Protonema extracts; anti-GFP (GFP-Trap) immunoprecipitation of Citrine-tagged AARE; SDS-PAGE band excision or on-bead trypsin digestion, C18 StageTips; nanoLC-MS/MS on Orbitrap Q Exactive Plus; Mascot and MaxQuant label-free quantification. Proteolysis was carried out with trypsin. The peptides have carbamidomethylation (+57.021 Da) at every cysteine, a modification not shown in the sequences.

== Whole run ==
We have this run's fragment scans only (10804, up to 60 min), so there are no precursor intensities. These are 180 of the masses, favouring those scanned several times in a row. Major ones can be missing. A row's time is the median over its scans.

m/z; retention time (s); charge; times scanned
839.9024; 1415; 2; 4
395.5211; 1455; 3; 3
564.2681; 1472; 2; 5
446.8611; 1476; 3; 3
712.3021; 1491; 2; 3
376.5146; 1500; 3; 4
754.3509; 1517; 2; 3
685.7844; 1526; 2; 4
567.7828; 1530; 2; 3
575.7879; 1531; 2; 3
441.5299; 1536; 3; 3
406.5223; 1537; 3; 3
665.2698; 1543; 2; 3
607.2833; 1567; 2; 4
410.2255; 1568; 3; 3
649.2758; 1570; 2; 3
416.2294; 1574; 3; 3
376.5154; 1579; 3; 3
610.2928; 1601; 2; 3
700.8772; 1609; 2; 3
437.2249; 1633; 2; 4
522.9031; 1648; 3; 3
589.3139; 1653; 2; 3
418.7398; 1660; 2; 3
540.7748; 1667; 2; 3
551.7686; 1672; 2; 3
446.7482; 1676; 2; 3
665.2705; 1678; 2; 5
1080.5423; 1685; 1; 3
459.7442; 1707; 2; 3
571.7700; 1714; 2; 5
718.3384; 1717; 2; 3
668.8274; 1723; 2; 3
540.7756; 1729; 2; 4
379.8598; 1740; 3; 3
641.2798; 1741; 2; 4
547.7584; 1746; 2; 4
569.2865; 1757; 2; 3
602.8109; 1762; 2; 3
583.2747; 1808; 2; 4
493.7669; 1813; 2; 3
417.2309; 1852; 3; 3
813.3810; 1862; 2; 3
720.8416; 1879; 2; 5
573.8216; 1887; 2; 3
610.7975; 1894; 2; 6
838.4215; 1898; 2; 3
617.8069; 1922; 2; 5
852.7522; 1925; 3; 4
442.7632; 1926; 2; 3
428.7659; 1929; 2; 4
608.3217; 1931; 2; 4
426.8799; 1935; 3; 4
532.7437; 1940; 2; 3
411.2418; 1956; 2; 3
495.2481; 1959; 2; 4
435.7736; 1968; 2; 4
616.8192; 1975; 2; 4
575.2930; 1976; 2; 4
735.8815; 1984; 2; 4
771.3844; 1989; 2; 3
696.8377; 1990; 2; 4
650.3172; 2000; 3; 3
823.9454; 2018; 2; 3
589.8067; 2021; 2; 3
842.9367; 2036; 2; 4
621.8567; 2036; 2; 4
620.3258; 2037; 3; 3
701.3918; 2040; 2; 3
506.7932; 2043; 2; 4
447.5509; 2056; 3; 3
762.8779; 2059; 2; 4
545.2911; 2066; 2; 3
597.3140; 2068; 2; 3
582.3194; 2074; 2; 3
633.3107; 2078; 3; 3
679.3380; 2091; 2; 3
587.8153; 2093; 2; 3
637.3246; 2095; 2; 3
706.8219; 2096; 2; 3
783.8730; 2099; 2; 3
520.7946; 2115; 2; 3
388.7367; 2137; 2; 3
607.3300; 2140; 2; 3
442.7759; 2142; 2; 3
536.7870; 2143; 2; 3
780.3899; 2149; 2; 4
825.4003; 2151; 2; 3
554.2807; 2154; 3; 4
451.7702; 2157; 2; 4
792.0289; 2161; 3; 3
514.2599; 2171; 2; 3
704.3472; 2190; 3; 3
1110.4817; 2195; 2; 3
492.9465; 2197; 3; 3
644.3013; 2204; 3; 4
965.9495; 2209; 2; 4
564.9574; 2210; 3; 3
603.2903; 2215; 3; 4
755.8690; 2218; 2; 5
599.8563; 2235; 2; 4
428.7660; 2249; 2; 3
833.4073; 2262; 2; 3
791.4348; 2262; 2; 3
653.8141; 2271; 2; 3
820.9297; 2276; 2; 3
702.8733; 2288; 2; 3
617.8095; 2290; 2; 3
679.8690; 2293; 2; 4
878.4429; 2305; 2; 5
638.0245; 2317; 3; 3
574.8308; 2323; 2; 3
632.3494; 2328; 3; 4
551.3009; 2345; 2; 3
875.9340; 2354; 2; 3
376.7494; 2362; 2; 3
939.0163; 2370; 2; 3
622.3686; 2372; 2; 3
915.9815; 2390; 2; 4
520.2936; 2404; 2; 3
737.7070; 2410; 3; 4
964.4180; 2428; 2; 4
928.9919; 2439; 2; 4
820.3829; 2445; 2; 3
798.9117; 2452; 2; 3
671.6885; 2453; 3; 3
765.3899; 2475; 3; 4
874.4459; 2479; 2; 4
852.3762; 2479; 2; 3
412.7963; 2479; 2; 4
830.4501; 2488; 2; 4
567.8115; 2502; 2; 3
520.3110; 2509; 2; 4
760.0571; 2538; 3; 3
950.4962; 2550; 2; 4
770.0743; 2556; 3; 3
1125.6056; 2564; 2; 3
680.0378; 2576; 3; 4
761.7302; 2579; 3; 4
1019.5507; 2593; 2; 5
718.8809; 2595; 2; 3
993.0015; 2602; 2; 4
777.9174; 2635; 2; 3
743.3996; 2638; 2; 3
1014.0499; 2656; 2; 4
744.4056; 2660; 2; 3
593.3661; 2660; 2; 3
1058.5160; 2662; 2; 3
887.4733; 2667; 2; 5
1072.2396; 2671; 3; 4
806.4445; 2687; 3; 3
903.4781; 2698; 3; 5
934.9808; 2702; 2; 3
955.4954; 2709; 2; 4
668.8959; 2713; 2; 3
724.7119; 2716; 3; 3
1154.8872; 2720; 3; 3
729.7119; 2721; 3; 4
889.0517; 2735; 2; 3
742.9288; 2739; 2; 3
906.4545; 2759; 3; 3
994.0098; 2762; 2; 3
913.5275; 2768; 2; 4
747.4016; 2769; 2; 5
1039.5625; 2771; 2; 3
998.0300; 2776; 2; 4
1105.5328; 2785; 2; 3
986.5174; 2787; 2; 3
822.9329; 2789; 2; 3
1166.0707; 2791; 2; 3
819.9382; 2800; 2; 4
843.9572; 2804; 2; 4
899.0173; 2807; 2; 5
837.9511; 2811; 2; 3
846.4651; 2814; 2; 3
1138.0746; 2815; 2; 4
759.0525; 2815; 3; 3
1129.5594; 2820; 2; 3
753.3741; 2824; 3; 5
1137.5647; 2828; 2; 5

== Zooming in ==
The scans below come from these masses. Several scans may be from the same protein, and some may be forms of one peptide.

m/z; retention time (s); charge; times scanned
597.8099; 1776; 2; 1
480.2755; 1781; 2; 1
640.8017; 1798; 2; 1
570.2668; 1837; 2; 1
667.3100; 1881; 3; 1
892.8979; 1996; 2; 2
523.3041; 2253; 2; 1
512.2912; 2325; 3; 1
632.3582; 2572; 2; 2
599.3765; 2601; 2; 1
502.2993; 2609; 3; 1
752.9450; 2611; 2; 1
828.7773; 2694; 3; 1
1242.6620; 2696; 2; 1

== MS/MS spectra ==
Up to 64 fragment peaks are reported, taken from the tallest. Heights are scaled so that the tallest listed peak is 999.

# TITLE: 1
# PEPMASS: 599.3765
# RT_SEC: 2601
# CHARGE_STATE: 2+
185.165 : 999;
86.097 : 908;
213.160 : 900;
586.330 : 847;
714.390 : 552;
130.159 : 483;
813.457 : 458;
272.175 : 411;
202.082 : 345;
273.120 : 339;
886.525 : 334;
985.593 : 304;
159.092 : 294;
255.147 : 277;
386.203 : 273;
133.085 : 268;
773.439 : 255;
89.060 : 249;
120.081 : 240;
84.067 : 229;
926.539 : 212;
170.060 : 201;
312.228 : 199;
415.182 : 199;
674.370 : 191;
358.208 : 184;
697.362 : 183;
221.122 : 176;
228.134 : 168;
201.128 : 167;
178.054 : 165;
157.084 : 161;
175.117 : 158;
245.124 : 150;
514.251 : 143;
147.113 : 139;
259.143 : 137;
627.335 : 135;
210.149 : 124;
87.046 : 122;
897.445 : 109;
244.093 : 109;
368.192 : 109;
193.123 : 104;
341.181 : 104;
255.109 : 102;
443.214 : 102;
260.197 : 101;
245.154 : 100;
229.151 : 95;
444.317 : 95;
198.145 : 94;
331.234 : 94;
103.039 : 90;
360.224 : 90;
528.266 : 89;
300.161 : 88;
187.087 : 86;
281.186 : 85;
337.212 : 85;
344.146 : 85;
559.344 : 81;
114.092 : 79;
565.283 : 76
Assigned peaks: 147.113: y1 +K; 260.197: y2 +I; 331.234: y3 +A; 444.317: y4 +L; 559.344: y5 +D; 674.370: y6 +D; 773.439: y7 +V; 886.525: y8 +L; 985.593: y9 +V; 213.160: b2 +VL; 312.228: b3 +V; 185.165: a2; 344.146: internal DDL; 415.182: internal DDLA; 443.214: internal LVDD; 86.097: immonium L/I
Ranking:
1. VLVLVDDLAIK [99%]
Source protein: Dolichyl-diphosphooligosaccharide--protein glycosyltransferase 48 kDa subunit (LOC112276933, A9SFI1, Physcomitrium patens)

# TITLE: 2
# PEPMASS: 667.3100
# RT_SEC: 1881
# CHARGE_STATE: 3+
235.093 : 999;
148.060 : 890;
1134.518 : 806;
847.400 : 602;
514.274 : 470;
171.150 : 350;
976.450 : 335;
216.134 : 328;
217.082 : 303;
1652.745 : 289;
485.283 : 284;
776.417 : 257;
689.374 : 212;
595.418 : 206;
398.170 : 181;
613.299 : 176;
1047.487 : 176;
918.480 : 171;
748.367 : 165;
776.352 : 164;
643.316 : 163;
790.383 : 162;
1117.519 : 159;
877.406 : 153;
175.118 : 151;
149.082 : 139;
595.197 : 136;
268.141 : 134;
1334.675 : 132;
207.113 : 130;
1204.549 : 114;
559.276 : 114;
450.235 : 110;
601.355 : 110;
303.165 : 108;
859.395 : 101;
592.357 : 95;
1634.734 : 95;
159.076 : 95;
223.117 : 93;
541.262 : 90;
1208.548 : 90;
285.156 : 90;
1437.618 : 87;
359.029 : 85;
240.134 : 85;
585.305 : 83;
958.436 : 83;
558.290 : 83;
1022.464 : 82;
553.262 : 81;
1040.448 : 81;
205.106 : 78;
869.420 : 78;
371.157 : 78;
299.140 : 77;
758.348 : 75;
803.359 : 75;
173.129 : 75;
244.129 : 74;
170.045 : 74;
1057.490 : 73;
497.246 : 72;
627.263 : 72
Assigned peaks: 148.060: y1 +E; 235.093: y2 +S; 1022.464: y9; 216.134: b2 +SK; 303.165: b3 +S; 450.235: b4 +F; 613.299: b5 +Y; 877.406: b7 +YT; 1208.548: b10 +TTE; 1652.745: b14; 217.082: y2-H2O; 285.156: b3-H2O; 758.348: b6-H2O; 859.395: b7-H2O; 1634.734: b14-H2O; 585.305: a5; 398.170: internal SFY
Ranking:
1. SKSFYYTTTEKDSNLSE [99%]
Source protein: Large ribosomal subunit protein bL32c (rpl32, Q6YXQ4, Physcomitrium patens)
Apparently also in the isolation window: VVSAEGFEPNQR (2+, m/z 666.83): 175.118: y1; 514.274: y4; 643.316: y5; 790.383: y6; 847.400: y7; 976.450: y8; 1047.487: y9; 1134.518: y10

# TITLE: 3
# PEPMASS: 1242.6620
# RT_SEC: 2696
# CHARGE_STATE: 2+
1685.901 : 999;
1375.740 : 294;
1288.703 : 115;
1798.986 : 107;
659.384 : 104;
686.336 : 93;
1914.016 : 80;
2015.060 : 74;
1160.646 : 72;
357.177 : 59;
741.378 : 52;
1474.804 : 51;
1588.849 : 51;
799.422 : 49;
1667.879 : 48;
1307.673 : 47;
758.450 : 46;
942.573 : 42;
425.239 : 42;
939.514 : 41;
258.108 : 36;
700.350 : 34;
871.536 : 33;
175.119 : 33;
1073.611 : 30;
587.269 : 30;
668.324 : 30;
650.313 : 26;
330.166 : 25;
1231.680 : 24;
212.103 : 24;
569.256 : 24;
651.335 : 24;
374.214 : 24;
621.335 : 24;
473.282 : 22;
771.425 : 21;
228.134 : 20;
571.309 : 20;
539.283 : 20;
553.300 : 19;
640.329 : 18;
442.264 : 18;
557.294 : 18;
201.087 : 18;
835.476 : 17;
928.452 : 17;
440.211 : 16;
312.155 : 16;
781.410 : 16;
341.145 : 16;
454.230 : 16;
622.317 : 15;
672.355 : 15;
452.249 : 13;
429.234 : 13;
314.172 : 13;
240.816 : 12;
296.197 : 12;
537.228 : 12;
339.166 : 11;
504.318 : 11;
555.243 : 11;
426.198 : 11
Assigned peaks: 175.119: y1 +R; 374.214: y3 +QA; 473.282: y4 +V; 659.384: y6 +SV; 758.450: y7 +V; 871.536: y8 +L; 942.573: y9 +A; 1073.611: y10 +M; 1160.646: y11 +S; 1231.680: y12 +A; 1288.703: y13 +G; 1375.740: y14 +S; 1474.804: y15 +V; 1588.849: y16 +N; 1685.901: y17 +P; 1798.986: y18 +L; 1914.016: y19 +D; 2015.060: y20 +T; 228.134: b3 +VGA; 357.177: b4 +E; 571.309: b6 +IT; 686.336: b7 +D; 799.422: b8 +L; 1667.879: y17-H2O; 339.166: b4-H2O; 452.249: b5-H2O; 553.300: b6-H2O; 668.324: b7-H2O; 781.410: b8-H2O; 771.425: a8; 201.087: internal AE; 212.103: internal PN; 258.108: internal GAE; 312.155: internal ITD-H2O; 314.172: internal AEI; 330.166: internal ITD; 440.211: internal DLPN
Ranking:
1. VGAEITDLPNVSGASMALVSVVQAR [99%]
Source protein: Dolichyl-diphosphooligosaccharide--protein glycosyltransferase 48 kDa subunit (LOC112276933, A9SFI1, Physcomitrium patens)

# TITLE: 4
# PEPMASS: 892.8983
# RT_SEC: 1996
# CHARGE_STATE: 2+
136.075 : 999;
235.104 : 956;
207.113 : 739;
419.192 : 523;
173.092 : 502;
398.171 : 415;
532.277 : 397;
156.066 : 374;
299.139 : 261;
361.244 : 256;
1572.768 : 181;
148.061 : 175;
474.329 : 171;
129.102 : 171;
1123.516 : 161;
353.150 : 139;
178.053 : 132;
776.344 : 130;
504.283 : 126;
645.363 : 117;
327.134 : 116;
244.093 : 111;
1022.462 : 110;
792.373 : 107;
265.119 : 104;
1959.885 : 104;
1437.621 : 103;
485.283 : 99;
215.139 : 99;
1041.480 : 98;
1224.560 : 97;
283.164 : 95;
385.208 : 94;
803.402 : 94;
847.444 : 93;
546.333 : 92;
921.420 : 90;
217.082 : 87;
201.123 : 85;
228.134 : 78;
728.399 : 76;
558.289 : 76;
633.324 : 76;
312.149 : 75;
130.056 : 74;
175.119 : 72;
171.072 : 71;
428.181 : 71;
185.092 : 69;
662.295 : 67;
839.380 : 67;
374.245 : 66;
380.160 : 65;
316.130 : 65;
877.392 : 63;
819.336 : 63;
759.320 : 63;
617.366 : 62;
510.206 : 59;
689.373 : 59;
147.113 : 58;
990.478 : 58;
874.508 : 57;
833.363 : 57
Compared with scan 2, this peptide measures about 215.13 Da lighter. Shared peaks include scan 2's y1 and y9. Shifted by that mass: that scan's b4 to 235.104 (b2 here), b5 to 398.171 (b3 here), b14 to 1437.621 (b12 here).
Assigned peaks: 148.061: y1 +E; 792.373: y7; 921.420: y8 +E; 1022.462: y9 +T; 1123.516: y10 +T; 1224.560: y11 +T; 235.104: b2 +SF; 398.171: b3 +Y; 662.295: b11^2; 1437.621: b12 +N; 217.082: y2-H2O; 380.160: b3-H2O; 207.113: a2; 428.181: internal YYT; 136.075: immonium Y
Ranking:
1. SFYYTTTEKDSNLSE [99%]
Source protein: Large ribosomal subunit protein bL32c (rpl32, Q6YXQ4, Physcomitrium patens)

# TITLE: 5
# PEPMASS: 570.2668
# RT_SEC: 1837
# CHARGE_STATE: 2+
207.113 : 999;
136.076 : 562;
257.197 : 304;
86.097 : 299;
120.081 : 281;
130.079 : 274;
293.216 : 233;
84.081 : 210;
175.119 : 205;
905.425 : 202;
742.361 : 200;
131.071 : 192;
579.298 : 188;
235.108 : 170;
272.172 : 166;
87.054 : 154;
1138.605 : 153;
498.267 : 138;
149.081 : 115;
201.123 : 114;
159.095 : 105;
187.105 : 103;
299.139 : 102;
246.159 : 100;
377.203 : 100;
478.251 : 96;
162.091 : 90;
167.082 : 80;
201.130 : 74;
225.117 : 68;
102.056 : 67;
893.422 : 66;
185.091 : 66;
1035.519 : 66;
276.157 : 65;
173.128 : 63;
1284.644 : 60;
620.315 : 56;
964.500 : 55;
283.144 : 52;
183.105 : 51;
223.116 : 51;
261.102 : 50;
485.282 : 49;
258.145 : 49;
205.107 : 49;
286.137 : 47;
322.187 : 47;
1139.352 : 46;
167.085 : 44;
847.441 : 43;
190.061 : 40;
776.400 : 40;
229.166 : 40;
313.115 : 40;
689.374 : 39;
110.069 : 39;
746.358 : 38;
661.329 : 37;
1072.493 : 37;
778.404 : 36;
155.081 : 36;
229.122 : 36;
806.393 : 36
Against scan 4, the neutral mass is about 645.26 Da lighter. Recurring here: that scan's b2. Shifted by that mass: scan 4's y8 to 276.157 (y2 here), y9 to 377.203 (y3 here), y10 to 478.251 (y4 here), y11 to 579.298 (y5 here).
Assigned peaks: 276.157: y2 +EK; 377.203: y3 +T; 478.251: y4 +T; 579.298: y5 +T; 742.361: y6 +Y; 905.425: y7 +Y; 235.108: b2 +SF; 258.145: y2-H2O; 207.113: a2; 84.081: immonium K-NH3; 102.056: immonium E; 120.081: immonium F; 136.076: immonium Y
Ranking:
1. SFYYTTTEK [99%]
Source protein: Large ribosomal subunit protein bL32c (rpl32, Q6YXQ4, Physcomitrium patens)

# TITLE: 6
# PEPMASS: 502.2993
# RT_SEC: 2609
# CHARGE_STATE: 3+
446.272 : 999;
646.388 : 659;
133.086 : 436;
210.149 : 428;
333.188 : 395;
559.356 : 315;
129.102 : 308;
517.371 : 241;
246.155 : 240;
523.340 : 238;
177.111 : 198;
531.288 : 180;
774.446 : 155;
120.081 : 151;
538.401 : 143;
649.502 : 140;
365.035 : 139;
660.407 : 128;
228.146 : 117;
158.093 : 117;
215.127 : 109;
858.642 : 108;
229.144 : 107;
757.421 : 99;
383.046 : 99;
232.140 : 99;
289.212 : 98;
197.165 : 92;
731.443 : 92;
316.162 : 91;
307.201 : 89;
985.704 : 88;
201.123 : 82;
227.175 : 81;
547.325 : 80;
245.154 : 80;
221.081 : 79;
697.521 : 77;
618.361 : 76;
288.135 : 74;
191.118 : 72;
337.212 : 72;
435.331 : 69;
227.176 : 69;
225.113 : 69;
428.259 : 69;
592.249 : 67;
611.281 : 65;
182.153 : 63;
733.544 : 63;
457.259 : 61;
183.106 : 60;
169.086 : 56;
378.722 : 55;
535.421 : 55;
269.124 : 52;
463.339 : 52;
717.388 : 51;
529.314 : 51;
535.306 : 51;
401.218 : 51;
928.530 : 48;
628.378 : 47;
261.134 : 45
Assigned peaks: 232.140: y2 +GR; 333.188: y3 +T; 446.272: y4 +L; 559.356: y5 +I; 646.388: y6 +S; 774.446: y7 +Q; 547.325: b5; 660.407: b6 +L; 731.443: b7 +A; 158.093: y1-NH3; 316.162: y3-NH3; 428.259: y4-H2O; 215.127: y4-NH3^2; 628.378: y6-H2O; 757.421: y7-NH3; 378.722: y7-H2O^2; 529.314: b5-H2O; 928.530: b9-H2O; 201.123: internal SL; 227.175: internal IL; 120.081: immonium F
Ranking:
1. IKAFSLAQSILTGR [99%]
Source protein: Large ribosomal subunit protein bL32c (rpl32, Q6YXQ4, Physcomitrium patens)

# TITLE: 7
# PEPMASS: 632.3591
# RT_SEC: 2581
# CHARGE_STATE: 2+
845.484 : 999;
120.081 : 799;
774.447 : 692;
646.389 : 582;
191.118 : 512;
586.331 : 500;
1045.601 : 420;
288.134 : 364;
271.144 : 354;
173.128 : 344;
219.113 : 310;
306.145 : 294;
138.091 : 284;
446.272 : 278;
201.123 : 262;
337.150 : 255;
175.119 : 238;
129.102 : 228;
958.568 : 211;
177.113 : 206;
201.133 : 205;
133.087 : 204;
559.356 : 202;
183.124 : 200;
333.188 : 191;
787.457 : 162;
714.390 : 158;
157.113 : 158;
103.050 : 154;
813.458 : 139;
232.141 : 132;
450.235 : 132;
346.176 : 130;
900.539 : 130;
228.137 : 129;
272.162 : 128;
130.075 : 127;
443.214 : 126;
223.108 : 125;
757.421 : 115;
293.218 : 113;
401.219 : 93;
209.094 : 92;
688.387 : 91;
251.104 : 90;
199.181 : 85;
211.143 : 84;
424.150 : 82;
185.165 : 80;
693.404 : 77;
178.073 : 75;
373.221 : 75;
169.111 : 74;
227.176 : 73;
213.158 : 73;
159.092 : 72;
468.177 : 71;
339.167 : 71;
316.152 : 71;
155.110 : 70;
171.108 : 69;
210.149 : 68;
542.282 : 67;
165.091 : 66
Relative to scan 6, the neutral mass is about 241.17 Da lighter. Recurring here: scan 6's y2, y3, y4, y5, y6 and y7. Moved by the same mass: scan 6's b5 to 306.145 (b3 here).
Assigned peaks: 175.119: y1 +R; 232.141: y2 +G; 333.188: y3 +T; 446.272: y4 +L; 559.356: y5 +I; 646.389: y6 +S; 774.447: y7 +Q; 845.484: y8 +A; 958.568: y9 +L; 1045.601: y10 +S; 219.113: b2 +AF; 306.145: b3 +S; 757.421: y7-NH3; 288.134: b3-H2O; 401.219: b4-H2O; 191.118: a2; 173.128: internal SL-CO; 199.181: internal IL-CO; 201.123: internal SL; 227.176: internal IL; 272.162: internal SLA; 120.081: immonium F
Ranking:
1. AFSLAQSILTGR [99%]
Source protein: Large ribosomal subunit protein bL32c (rpl32, Q6YXQ4, Physcomitrium patens)

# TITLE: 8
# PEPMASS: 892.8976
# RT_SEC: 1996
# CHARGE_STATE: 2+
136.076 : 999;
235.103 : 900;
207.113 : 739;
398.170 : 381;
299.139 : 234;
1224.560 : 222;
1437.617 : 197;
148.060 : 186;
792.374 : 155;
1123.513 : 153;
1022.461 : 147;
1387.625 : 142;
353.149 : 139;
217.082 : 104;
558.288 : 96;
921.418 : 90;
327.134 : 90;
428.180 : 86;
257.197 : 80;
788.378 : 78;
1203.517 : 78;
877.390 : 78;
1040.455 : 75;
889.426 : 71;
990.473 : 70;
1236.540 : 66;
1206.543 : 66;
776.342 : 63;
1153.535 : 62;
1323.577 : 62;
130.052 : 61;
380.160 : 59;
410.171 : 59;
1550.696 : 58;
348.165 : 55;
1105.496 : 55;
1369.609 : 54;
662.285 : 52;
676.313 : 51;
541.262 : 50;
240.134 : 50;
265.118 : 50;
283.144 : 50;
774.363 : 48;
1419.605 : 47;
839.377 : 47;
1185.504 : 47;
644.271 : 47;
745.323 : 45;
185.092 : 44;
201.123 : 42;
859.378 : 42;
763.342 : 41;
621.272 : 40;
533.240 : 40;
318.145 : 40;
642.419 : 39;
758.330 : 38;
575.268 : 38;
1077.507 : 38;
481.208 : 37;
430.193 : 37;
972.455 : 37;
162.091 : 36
The same precursor as scan 4 and at about the same time. The peaks in common include that scan's b3, b12, y1, y7, y8, y9, y10 and y11.
Assigned peaks: 148.060: y1 +E; 792.374: y7; 921.418: y8 +E; 1022.461: y9 +T; 1123.513: y10 +T; 1224.560: y11 +T; 1387.625: y12 +Y; 398.170: b3 +SFY; 662.285: b5 +YT; 1236.540: b10; 1323.577: b11 +S; 1437.617: b12 +N; 1550.696: b13 +L; 130.052: y1-H2O; 217.082: y2-H2O; 774.363: y7-H2O; 1105.496: y10-H2O; 1206.543: y11-H2O; 1369.609: y12-H2O; 380.160: b3-H2O; 644.271: b5-H2O; 745.323: b6-H2O; 1419.605: b12-H2O; 207.113: a2; 201.123: internal LS; 265.118: internal YT; 299.139: internal YY-CO; 327.134: internal YY; 410.171: internal YYT-H2O; 428.180: internal YYT; 430.193: internal DSNL; 136.076: immonium Y
Ranking:
1. SFYYTTTEKDSNLSE [99%]
Source protein: Large ribosomal subunit protein bL32c (rpl32, Q6YXQ4, Physcomitrium patens)

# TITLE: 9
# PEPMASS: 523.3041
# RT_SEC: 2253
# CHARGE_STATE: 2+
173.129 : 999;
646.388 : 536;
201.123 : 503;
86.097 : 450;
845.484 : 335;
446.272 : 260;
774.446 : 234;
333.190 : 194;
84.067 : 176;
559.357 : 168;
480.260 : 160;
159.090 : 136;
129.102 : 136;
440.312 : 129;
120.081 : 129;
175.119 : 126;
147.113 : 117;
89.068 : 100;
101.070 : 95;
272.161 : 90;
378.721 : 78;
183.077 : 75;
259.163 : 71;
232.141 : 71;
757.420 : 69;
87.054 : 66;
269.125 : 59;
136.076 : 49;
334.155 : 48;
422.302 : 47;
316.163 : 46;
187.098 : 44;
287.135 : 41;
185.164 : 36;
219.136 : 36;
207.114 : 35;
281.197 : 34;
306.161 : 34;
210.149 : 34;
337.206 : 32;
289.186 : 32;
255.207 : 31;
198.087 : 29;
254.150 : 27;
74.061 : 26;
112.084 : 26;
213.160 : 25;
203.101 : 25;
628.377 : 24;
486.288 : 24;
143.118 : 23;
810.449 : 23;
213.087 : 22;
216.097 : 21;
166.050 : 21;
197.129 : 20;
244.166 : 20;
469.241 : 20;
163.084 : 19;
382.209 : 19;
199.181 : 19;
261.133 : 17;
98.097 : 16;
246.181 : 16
Relative to scan 7, the neutral mass is about 218.11 Da lighter. Recurring here: that scan's y1, y2, y3, y4, y5, y6, y7 and y8.
Assigned peaks: 175.119: y1 +R; 232.141: y2 +G; 333.190: y3 +T; 446.272: y4 +L; 559.357: y5 +I; 646.388: y6 +S; 774.446: y7 +Q; 845.484: y8 +A; 201.123: b2 +SL; 272.161: b3 +A; 316.163: y3-NH3; 628.377: y6-H2O; 757.420: y7-NH3; 378.721: y7-H2O^2; 254.150: b3-H2O; 382.209: b4-H2O; 469.241: b5-H2O; 173.129: a2; 244.166: a3; 198.087: internal QS-H2O; 216.097: internal QS; 269.125: internal AQS-H2O; 287.135: internal AQS; 74.061: immonium T; 86.097: immonium L/I; 101.070: immonium Q
Ranking:
1. SLAQSILTGR [99%]
Source protein: Large ribosomal subunit protein bL32c (rpl32, Q6YXQ4, Physcomitrium patens)

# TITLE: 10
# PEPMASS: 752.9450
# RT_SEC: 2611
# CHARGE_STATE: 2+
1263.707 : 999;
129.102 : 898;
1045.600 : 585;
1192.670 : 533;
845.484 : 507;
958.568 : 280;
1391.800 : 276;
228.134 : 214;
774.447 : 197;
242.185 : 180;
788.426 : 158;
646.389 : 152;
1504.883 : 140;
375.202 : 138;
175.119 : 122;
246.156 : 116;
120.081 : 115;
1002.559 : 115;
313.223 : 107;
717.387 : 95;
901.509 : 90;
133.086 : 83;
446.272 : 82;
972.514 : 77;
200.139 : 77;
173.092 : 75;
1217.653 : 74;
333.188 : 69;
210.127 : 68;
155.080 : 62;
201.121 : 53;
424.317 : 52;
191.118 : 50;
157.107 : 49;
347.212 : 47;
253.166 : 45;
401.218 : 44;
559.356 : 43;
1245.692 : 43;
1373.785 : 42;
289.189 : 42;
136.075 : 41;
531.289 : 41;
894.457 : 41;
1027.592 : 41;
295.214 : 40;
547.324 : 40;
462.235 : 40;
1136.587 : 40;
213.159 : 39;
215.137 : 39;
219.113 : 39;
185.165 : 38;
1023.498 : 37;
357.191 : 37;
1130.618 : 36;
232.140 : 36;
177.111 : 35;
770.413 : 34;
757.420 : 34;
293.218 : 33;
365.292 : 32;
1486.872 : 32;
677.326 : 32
The same neutral mass as scan 6, in a different charge state and at about the same time. The peaks in common include scan 6's b5, y2, y3, y4, y5, y6 and y7.
Assigned peaks: 175.119: y1 +R; 232.140: y2 +G; 333.188: y3 +T; 446.272: y4 +L; 559.356: y5 +I; 646.389: y6 +S; 774.447: y7 +Q; 845.484: y8 +A; 958.568: y9 +L; 1045.600: y10 +S; 1192.670: y11 +F; 1263.707: y12 +A; 1391.800: y13 +K; 242.185: b2 +IK; 313.223: b3 +A; 547.324: b5 +FS; 157.107: y1-H2O; 757.420: y7-NH3; 1027.592: y10-H2O; 1245.692: y12-H2O; 1373.785: y13-H2O; 295.214: b3-H2O; 1504.883: precursor; 191.118: internal AF-CO; 200.139: internal KA; 201.121: internal SL; 215.137: internal LT; 219.113: internal AF; 120.081: immonium F
Ranking:
1. IKAFSLAQSILTGR [99%]
Source protein: Large ribosomal subunit protein bL32c (rpl32, Q6YXQ4, Physcomitrium patens)
Apparently also in the isolation window: TALSQTLASVVADAR (2+, m/z 751.91): 173.092: b2; 246.156: y2; 531.289: y5; 717.387: y7; 788.426: y8; 901.509: y9; 1002.559: y10; 1130.618: y11; 1217.653: y12

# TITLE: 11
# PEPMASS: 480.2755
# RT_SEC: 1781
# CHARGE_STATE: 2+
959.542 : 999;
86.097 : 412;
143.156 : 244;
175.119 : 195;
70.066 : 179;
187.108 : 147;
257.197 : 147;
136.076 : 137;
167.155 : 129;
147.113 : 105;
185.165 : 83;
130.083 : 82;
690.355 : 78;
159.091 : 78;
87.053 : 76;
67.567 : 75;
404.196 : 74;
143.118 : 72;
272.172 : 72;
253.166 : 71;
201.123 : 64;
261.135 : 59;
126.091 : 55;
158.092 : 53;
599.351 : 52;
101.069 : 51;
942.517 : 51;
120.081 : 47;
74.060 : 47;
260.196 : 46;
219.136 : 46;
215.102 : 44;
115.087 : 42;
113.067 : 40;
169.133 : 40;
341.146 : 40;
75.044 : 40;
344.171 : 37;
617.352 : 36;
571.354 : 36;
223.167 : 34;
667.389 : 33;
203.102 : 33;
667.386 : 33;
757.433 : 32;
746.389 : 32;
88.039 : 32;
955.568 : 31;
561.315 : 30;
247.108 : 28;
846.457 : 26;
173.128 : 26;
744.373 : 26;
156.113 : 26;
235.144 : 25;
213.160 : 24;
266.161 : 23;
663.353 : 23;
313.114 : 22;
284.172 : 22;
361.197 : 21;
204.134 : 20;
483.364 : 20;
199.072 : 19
Assigned peaks: 175.119: y1 +R; 361.197: y2 +W; 561.315: y4 +TV; 690.355: y5 +E; 846.457: y6 +R; 599.351: b5; 158.092: y1-NH3; 344.171: y2-NH3; 253.166: b2-NH3; 571.354: a5; 959.542: precursor; 74.060: immonium T; 86.097: immonium L/I; 159.091: immonium W
Ranking:
1. IRETVWR [99%]
Source protein: Large ribosomal subunit protein bL32c (rpl32, Q6YXQ4, Physcomitrium patens)

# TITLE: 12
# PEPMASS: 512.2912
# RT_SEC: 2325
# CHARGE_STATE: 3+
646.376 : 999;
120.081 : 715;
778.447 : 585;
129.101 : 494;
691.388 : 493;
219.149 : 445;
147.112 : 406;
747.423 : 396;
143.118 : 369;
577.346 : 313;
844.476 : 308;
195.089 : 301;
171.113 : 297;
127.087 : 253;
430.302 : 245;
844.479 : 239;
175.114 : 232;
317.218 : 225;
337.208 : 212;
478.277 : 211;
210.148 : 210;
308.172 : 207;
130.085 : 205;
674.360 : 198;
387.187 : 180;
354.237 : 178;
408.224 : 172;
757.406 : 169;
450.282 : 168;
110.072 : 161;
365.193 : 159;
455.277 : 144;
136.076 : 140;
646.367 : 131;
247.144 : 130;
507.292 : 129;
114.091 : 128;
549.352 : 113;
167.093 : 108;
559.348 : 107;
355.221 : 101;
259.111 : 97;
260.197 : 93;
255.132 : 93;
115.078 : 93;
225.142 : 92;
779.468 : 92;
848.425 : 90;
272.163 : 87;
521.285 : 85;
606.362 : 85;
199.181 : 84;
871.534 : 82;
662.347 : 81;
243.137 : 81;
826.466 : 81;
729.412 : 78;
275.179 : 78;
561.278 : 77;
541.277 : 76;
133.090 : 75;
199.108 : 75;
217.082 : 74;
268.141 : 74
Assigned peaks: 147.112: y1 +K; 260.197: y2 +I; 317.218: y3 +G; 430.302: y4 +L; 559.348: y5 +E; 646.376: y6 +S; 747.423: y7 +T; 844.479: y8 +P; 171.113: b2 +GL; 365.193: b4 +GH; 478.277: b5 +I; 577.346: b6 +V; 691.388: b7 +N; 129.101: y1-H2O; 130.085: y1-NH3; 729.412: y7-H2O; 826.466: y8-H2O; 674.360: b7-NH3; 143.118: a2; 450.282: a5; 549.352: a6; 167.093: internal GH-CO; 195.089: internal GH; 199.108: internal PT; 217.082: internal SE; 308.172: internal LGH; 387.187: internal SELG; 110.072: immonium H
Ranking:
1. GLGHIVNPTSELGIK [99%]
Source protein: Dolichyl-diphosphooligosaccharide--protein glycosyltransferase 48 kDa subunit (LOC112276933, A9SFI1, Physcomitrium patens)
Apparently also in the isolation window: FVTAVVGFGK (2+, m/z 512.80): 247.144: b2; 408.224: y4; 507.292: y5; 606.362: y6; 778.447: y8

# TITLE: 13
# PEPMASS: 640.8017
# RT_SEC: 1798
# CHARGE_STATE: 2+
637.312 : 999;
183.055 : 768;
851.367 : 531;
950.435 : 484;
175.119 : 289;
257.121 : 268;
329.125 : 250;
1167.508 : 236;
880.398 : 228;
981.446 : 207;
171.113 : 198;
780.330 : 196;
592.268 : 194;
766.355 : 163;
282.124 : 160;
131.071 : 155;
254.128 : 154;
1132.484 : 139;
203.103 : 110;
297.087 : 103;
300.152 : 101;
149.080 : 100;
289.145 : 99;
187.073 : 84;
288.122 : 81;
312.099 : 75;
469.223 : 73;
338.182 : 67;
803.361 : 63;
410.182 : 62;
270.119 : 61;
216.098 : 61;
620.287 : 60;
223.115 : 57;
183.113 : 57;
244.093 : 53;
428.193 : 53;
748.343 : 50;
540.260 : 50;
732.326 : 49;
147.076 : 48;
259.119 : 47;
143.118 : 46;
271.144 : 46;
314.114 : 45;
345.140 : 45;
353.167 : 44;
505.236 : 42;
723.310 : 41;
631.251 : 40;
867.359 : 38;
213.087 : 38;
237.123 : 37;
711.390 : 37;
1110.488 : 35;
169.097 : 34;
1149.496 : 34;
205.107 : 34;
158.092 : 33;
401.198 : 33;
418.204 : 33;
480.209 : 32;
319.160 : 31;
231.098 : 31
Assigned peaks: 175.119: y1 +R; 338.182: y2 +Y; 469.223: y3 +M; 540.260: y4 +A; 637.312: y5 +P; 319.160: y5^2; 766.355: y6 +E; 880.398: y7 +N; 981.446: y8 +T; 1110.488: y9 +E; 1167.508: y10 +G; 171.113: b2 +IG; 300.152: b3 +E; 158.092: y1-NH3; 620.287: y5-NH3; 748.343: y6-H2O; 1149.496: y10-H2O; 143.118: a2; 345.140: internal ETN
Ranking:
1. IGETNEPAMYR [99%]
Source protein: Dolichyl-diphosphooligosaccharide--protein glycosyltransferase 48 kDa subunit (LOC112276933, A9SFI1, Physcomitrium patens)

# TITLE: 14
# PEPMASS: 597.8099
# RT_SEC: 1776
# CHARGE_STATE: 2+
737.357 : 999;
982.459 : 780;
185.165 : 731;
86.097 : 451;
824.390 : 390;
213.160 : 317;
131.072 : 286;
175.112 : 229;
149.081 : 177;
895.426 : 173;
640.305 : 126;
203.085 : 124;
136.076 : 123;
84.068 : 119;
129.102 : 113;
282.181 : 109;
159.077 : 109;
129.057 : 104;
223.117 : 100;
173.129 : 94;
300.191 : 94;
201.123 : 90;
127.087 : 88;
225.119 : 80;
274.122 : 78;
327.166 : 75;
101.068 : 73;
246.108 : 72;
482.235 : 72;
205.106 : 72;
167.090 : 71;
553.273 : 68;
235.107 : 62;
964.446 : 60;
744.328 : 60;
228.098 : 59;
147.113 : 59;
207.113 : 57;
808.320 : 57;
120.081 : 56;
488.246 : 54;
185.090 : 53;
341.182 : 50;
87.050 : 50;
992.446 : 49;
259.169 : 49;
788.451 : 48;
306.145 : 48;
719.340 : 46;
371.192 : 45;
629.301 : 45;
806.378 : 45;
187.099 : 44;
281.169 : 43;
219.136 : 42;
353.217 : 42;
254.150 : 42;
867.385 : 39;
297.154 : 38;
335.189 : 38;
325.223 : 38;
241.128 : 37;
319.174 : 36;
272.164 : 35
Assigned peaks: 319.174: y3 +SGR; 482.235: y4 +Y; 553.273: y5 +A; 640.305: y6 +S; 737.357: y7 +P; 824.390: y8 +S; 895.426: y9 +A; 982.459: y10 +S; 213.160: b2 +VL; 300.191: b3 +S; 719.340: y7-H2O; 806.378: y8-H2O; 964.446: y10-H2O; 282.181: b3-H2O; 353.217: b4-H2O; 185.165: a2; 159.077: internal SA; 173.129: internal LS-CO; 201.123: internal LS; 207.113: internal AY-CO; 228.098: internal SAS-H2O; 235.107: internal AY; 246.108: internal SAS; 86.097: immonium L/I; 136.076: immonium Y
Ranking:
1. VLSASPSAYSGR [99%]
Source protein: Dolichyl-diphosphooligosaccharide--protein glycosyltransferase 48 kDa subunit (LOC112276933, A9SFI1, Physcomitrium patens)

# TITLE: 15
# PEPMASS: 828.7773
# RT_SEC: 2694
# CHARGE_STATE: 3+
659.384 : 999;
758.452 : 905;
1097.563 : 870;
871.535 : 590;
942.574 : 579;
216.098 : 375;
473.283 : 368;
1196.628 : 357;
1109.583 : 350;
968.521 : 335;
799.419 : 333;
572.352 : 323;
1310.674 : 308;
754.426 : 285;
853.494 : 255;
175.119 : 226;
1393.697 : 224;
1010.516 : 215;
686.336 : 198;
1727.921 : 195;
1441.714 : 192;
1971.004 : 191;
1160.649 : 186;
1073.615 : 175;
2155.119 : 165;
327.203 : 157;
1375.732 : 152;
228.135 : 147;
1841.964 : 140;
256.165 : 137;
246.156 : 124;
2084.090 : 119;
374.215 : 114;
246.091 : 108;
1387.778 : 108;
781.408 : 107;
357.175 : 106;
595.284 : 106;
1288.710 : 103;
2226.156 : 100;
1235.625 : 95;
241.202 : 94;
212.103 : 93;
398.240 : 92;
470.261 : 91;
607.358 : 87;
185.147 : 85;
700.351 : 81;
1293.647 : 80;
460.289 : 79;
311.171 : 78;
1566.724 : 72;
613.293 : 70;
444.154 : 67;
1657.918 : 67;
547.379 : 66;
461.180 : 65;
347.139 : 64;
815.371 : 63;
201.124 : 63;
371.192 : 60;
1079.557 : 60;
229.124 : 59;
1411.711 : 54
Same neutral mass as scan 3, at another charge and at about the same time. The peaks in common include scan 3's y6, y7, y8, y9, y10, y11, y13 and y14.
Assigned peaks: 175.119: y1 +R; 246.156: y2 +A; 374.215: y3 +Q; 473.283: y4 +V; 572.352: y5 +V; 659.384: y6 +S; 758.452: y7 +V; 871.535: y8 +L; 942.574: y9 +A; 1073.615: y10 +M; 1160.649: y11 +S; 1288.710: y13 +GA; 1375.732: y14 +S; 228.135: b3 +VGA; 357.175: b4 +E; 470.261: b5 +I; 686.336: b7 +TD; 799.419: b8 +L; 1010.516: b10 +PN; 1109.583: b11 +V; 1411.711: b15; 781.408: b8-H2O; 1235.625: b13-H2O; 1393.697: b15-H2O; 212.103: internal PN; 311.171: internal PNV; 327.203: internal VVQ; 371.192: internal GAEI; 398.240: internal VVQA
Ranking:
1. VGAEITDLPNVSGASMALVSVVQAR [99%]
Source protein: Dolichyl-diphosphooligosaccharide--protein glycosyltransferase 48 kDa subunit (LOC112276933, A9SFI1, Physcomitrium patens)
Apparently also in the isolation window: TNMNVEDVFFTIAR (2+, m/z 828.91): 216.098: b2; 347.139: b3; 460.289: y4; 461.180: b4; 607.358: y5; 754.426: y6; 853.494: y7; 968.521: y8; 1097.563: y9; 1196.628: y10; 1310.674: y11; 1441.714: y12

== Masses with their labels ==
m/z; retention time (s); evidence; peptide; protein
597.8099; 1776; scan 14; VLSASPSAYSGR; Dolichyl-diphosphooligosaccharide--protein glycosyltransferase 48 kDa subunit (A9SFI1)
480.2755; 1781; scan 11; IRETVWR; rpl32
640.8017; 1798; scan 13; IGETNEPAMYR; Dolichyl-diphosphooligosaccharide--protein glycosyltransferase 48 kDa subunit (A9SFI1)
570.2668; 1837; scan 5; SFYYTTTEK; rpl32
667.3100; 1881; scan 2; SKSFYYTTTEKDSNLSE; rpl32
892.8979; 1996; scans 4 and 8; SFYYTTTEKDSNLSE; rpl32
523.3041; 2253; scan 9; SLAQSILTGR; rpl32
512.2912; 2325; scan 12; GLGHIVNPTSELGIK; Dolichyl-diphosphooligosaccharide--protein glycosyltransferase 48 kDa subunit (A9SFI1)
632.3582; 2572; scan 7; AFSLAQSILTGR; rpl32
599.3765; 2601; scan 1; VLVLVDDLAIK; Dolichyl-diphosphooligosaccharide--protein glycosyltransferase 48 kDa subunit (A9SFI1)
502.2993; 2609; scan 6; IKAFSLAQSILTGR; rpl32
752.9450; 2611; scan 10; IKAFSLAQSILTGR; rpl32
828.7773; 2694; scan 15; VGAEITDLPNVSGASMALVSVVQAR; Dolichyl-diphosphooligosaccharide--protein glycosyltransferase 48 kDa subunit (A9SFI1)
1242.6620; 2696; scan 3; VGAEITDLPNVSGASMALVSVVQAR; Dolichyl-diphosphooligosaccharide--protein glycosyltransferase 48 kDa subunit (A9SFI1)

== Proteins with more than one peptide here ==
- Scans 1, 3, 12, 13, 14 and 15: 5 peptides of Dolichyl-diphosphooligosaccharide--protein glycosyltransferase 48 kDa subunit (LOC112276933, A9SFI1, Physcomitrium patens). These scans cover residues 37-47, 190-241 and 306-316 of its 441 residues.
- Scans 2, 4, 5, 6, 7, 8, 9, 10 and 11: 7 peptides of Large ribosomal subunit protein bL32c (rpl32, Q6YXQ4, Physcomitrium patens). These scans cover residues 15-21 and 29-59 of its 59 residues.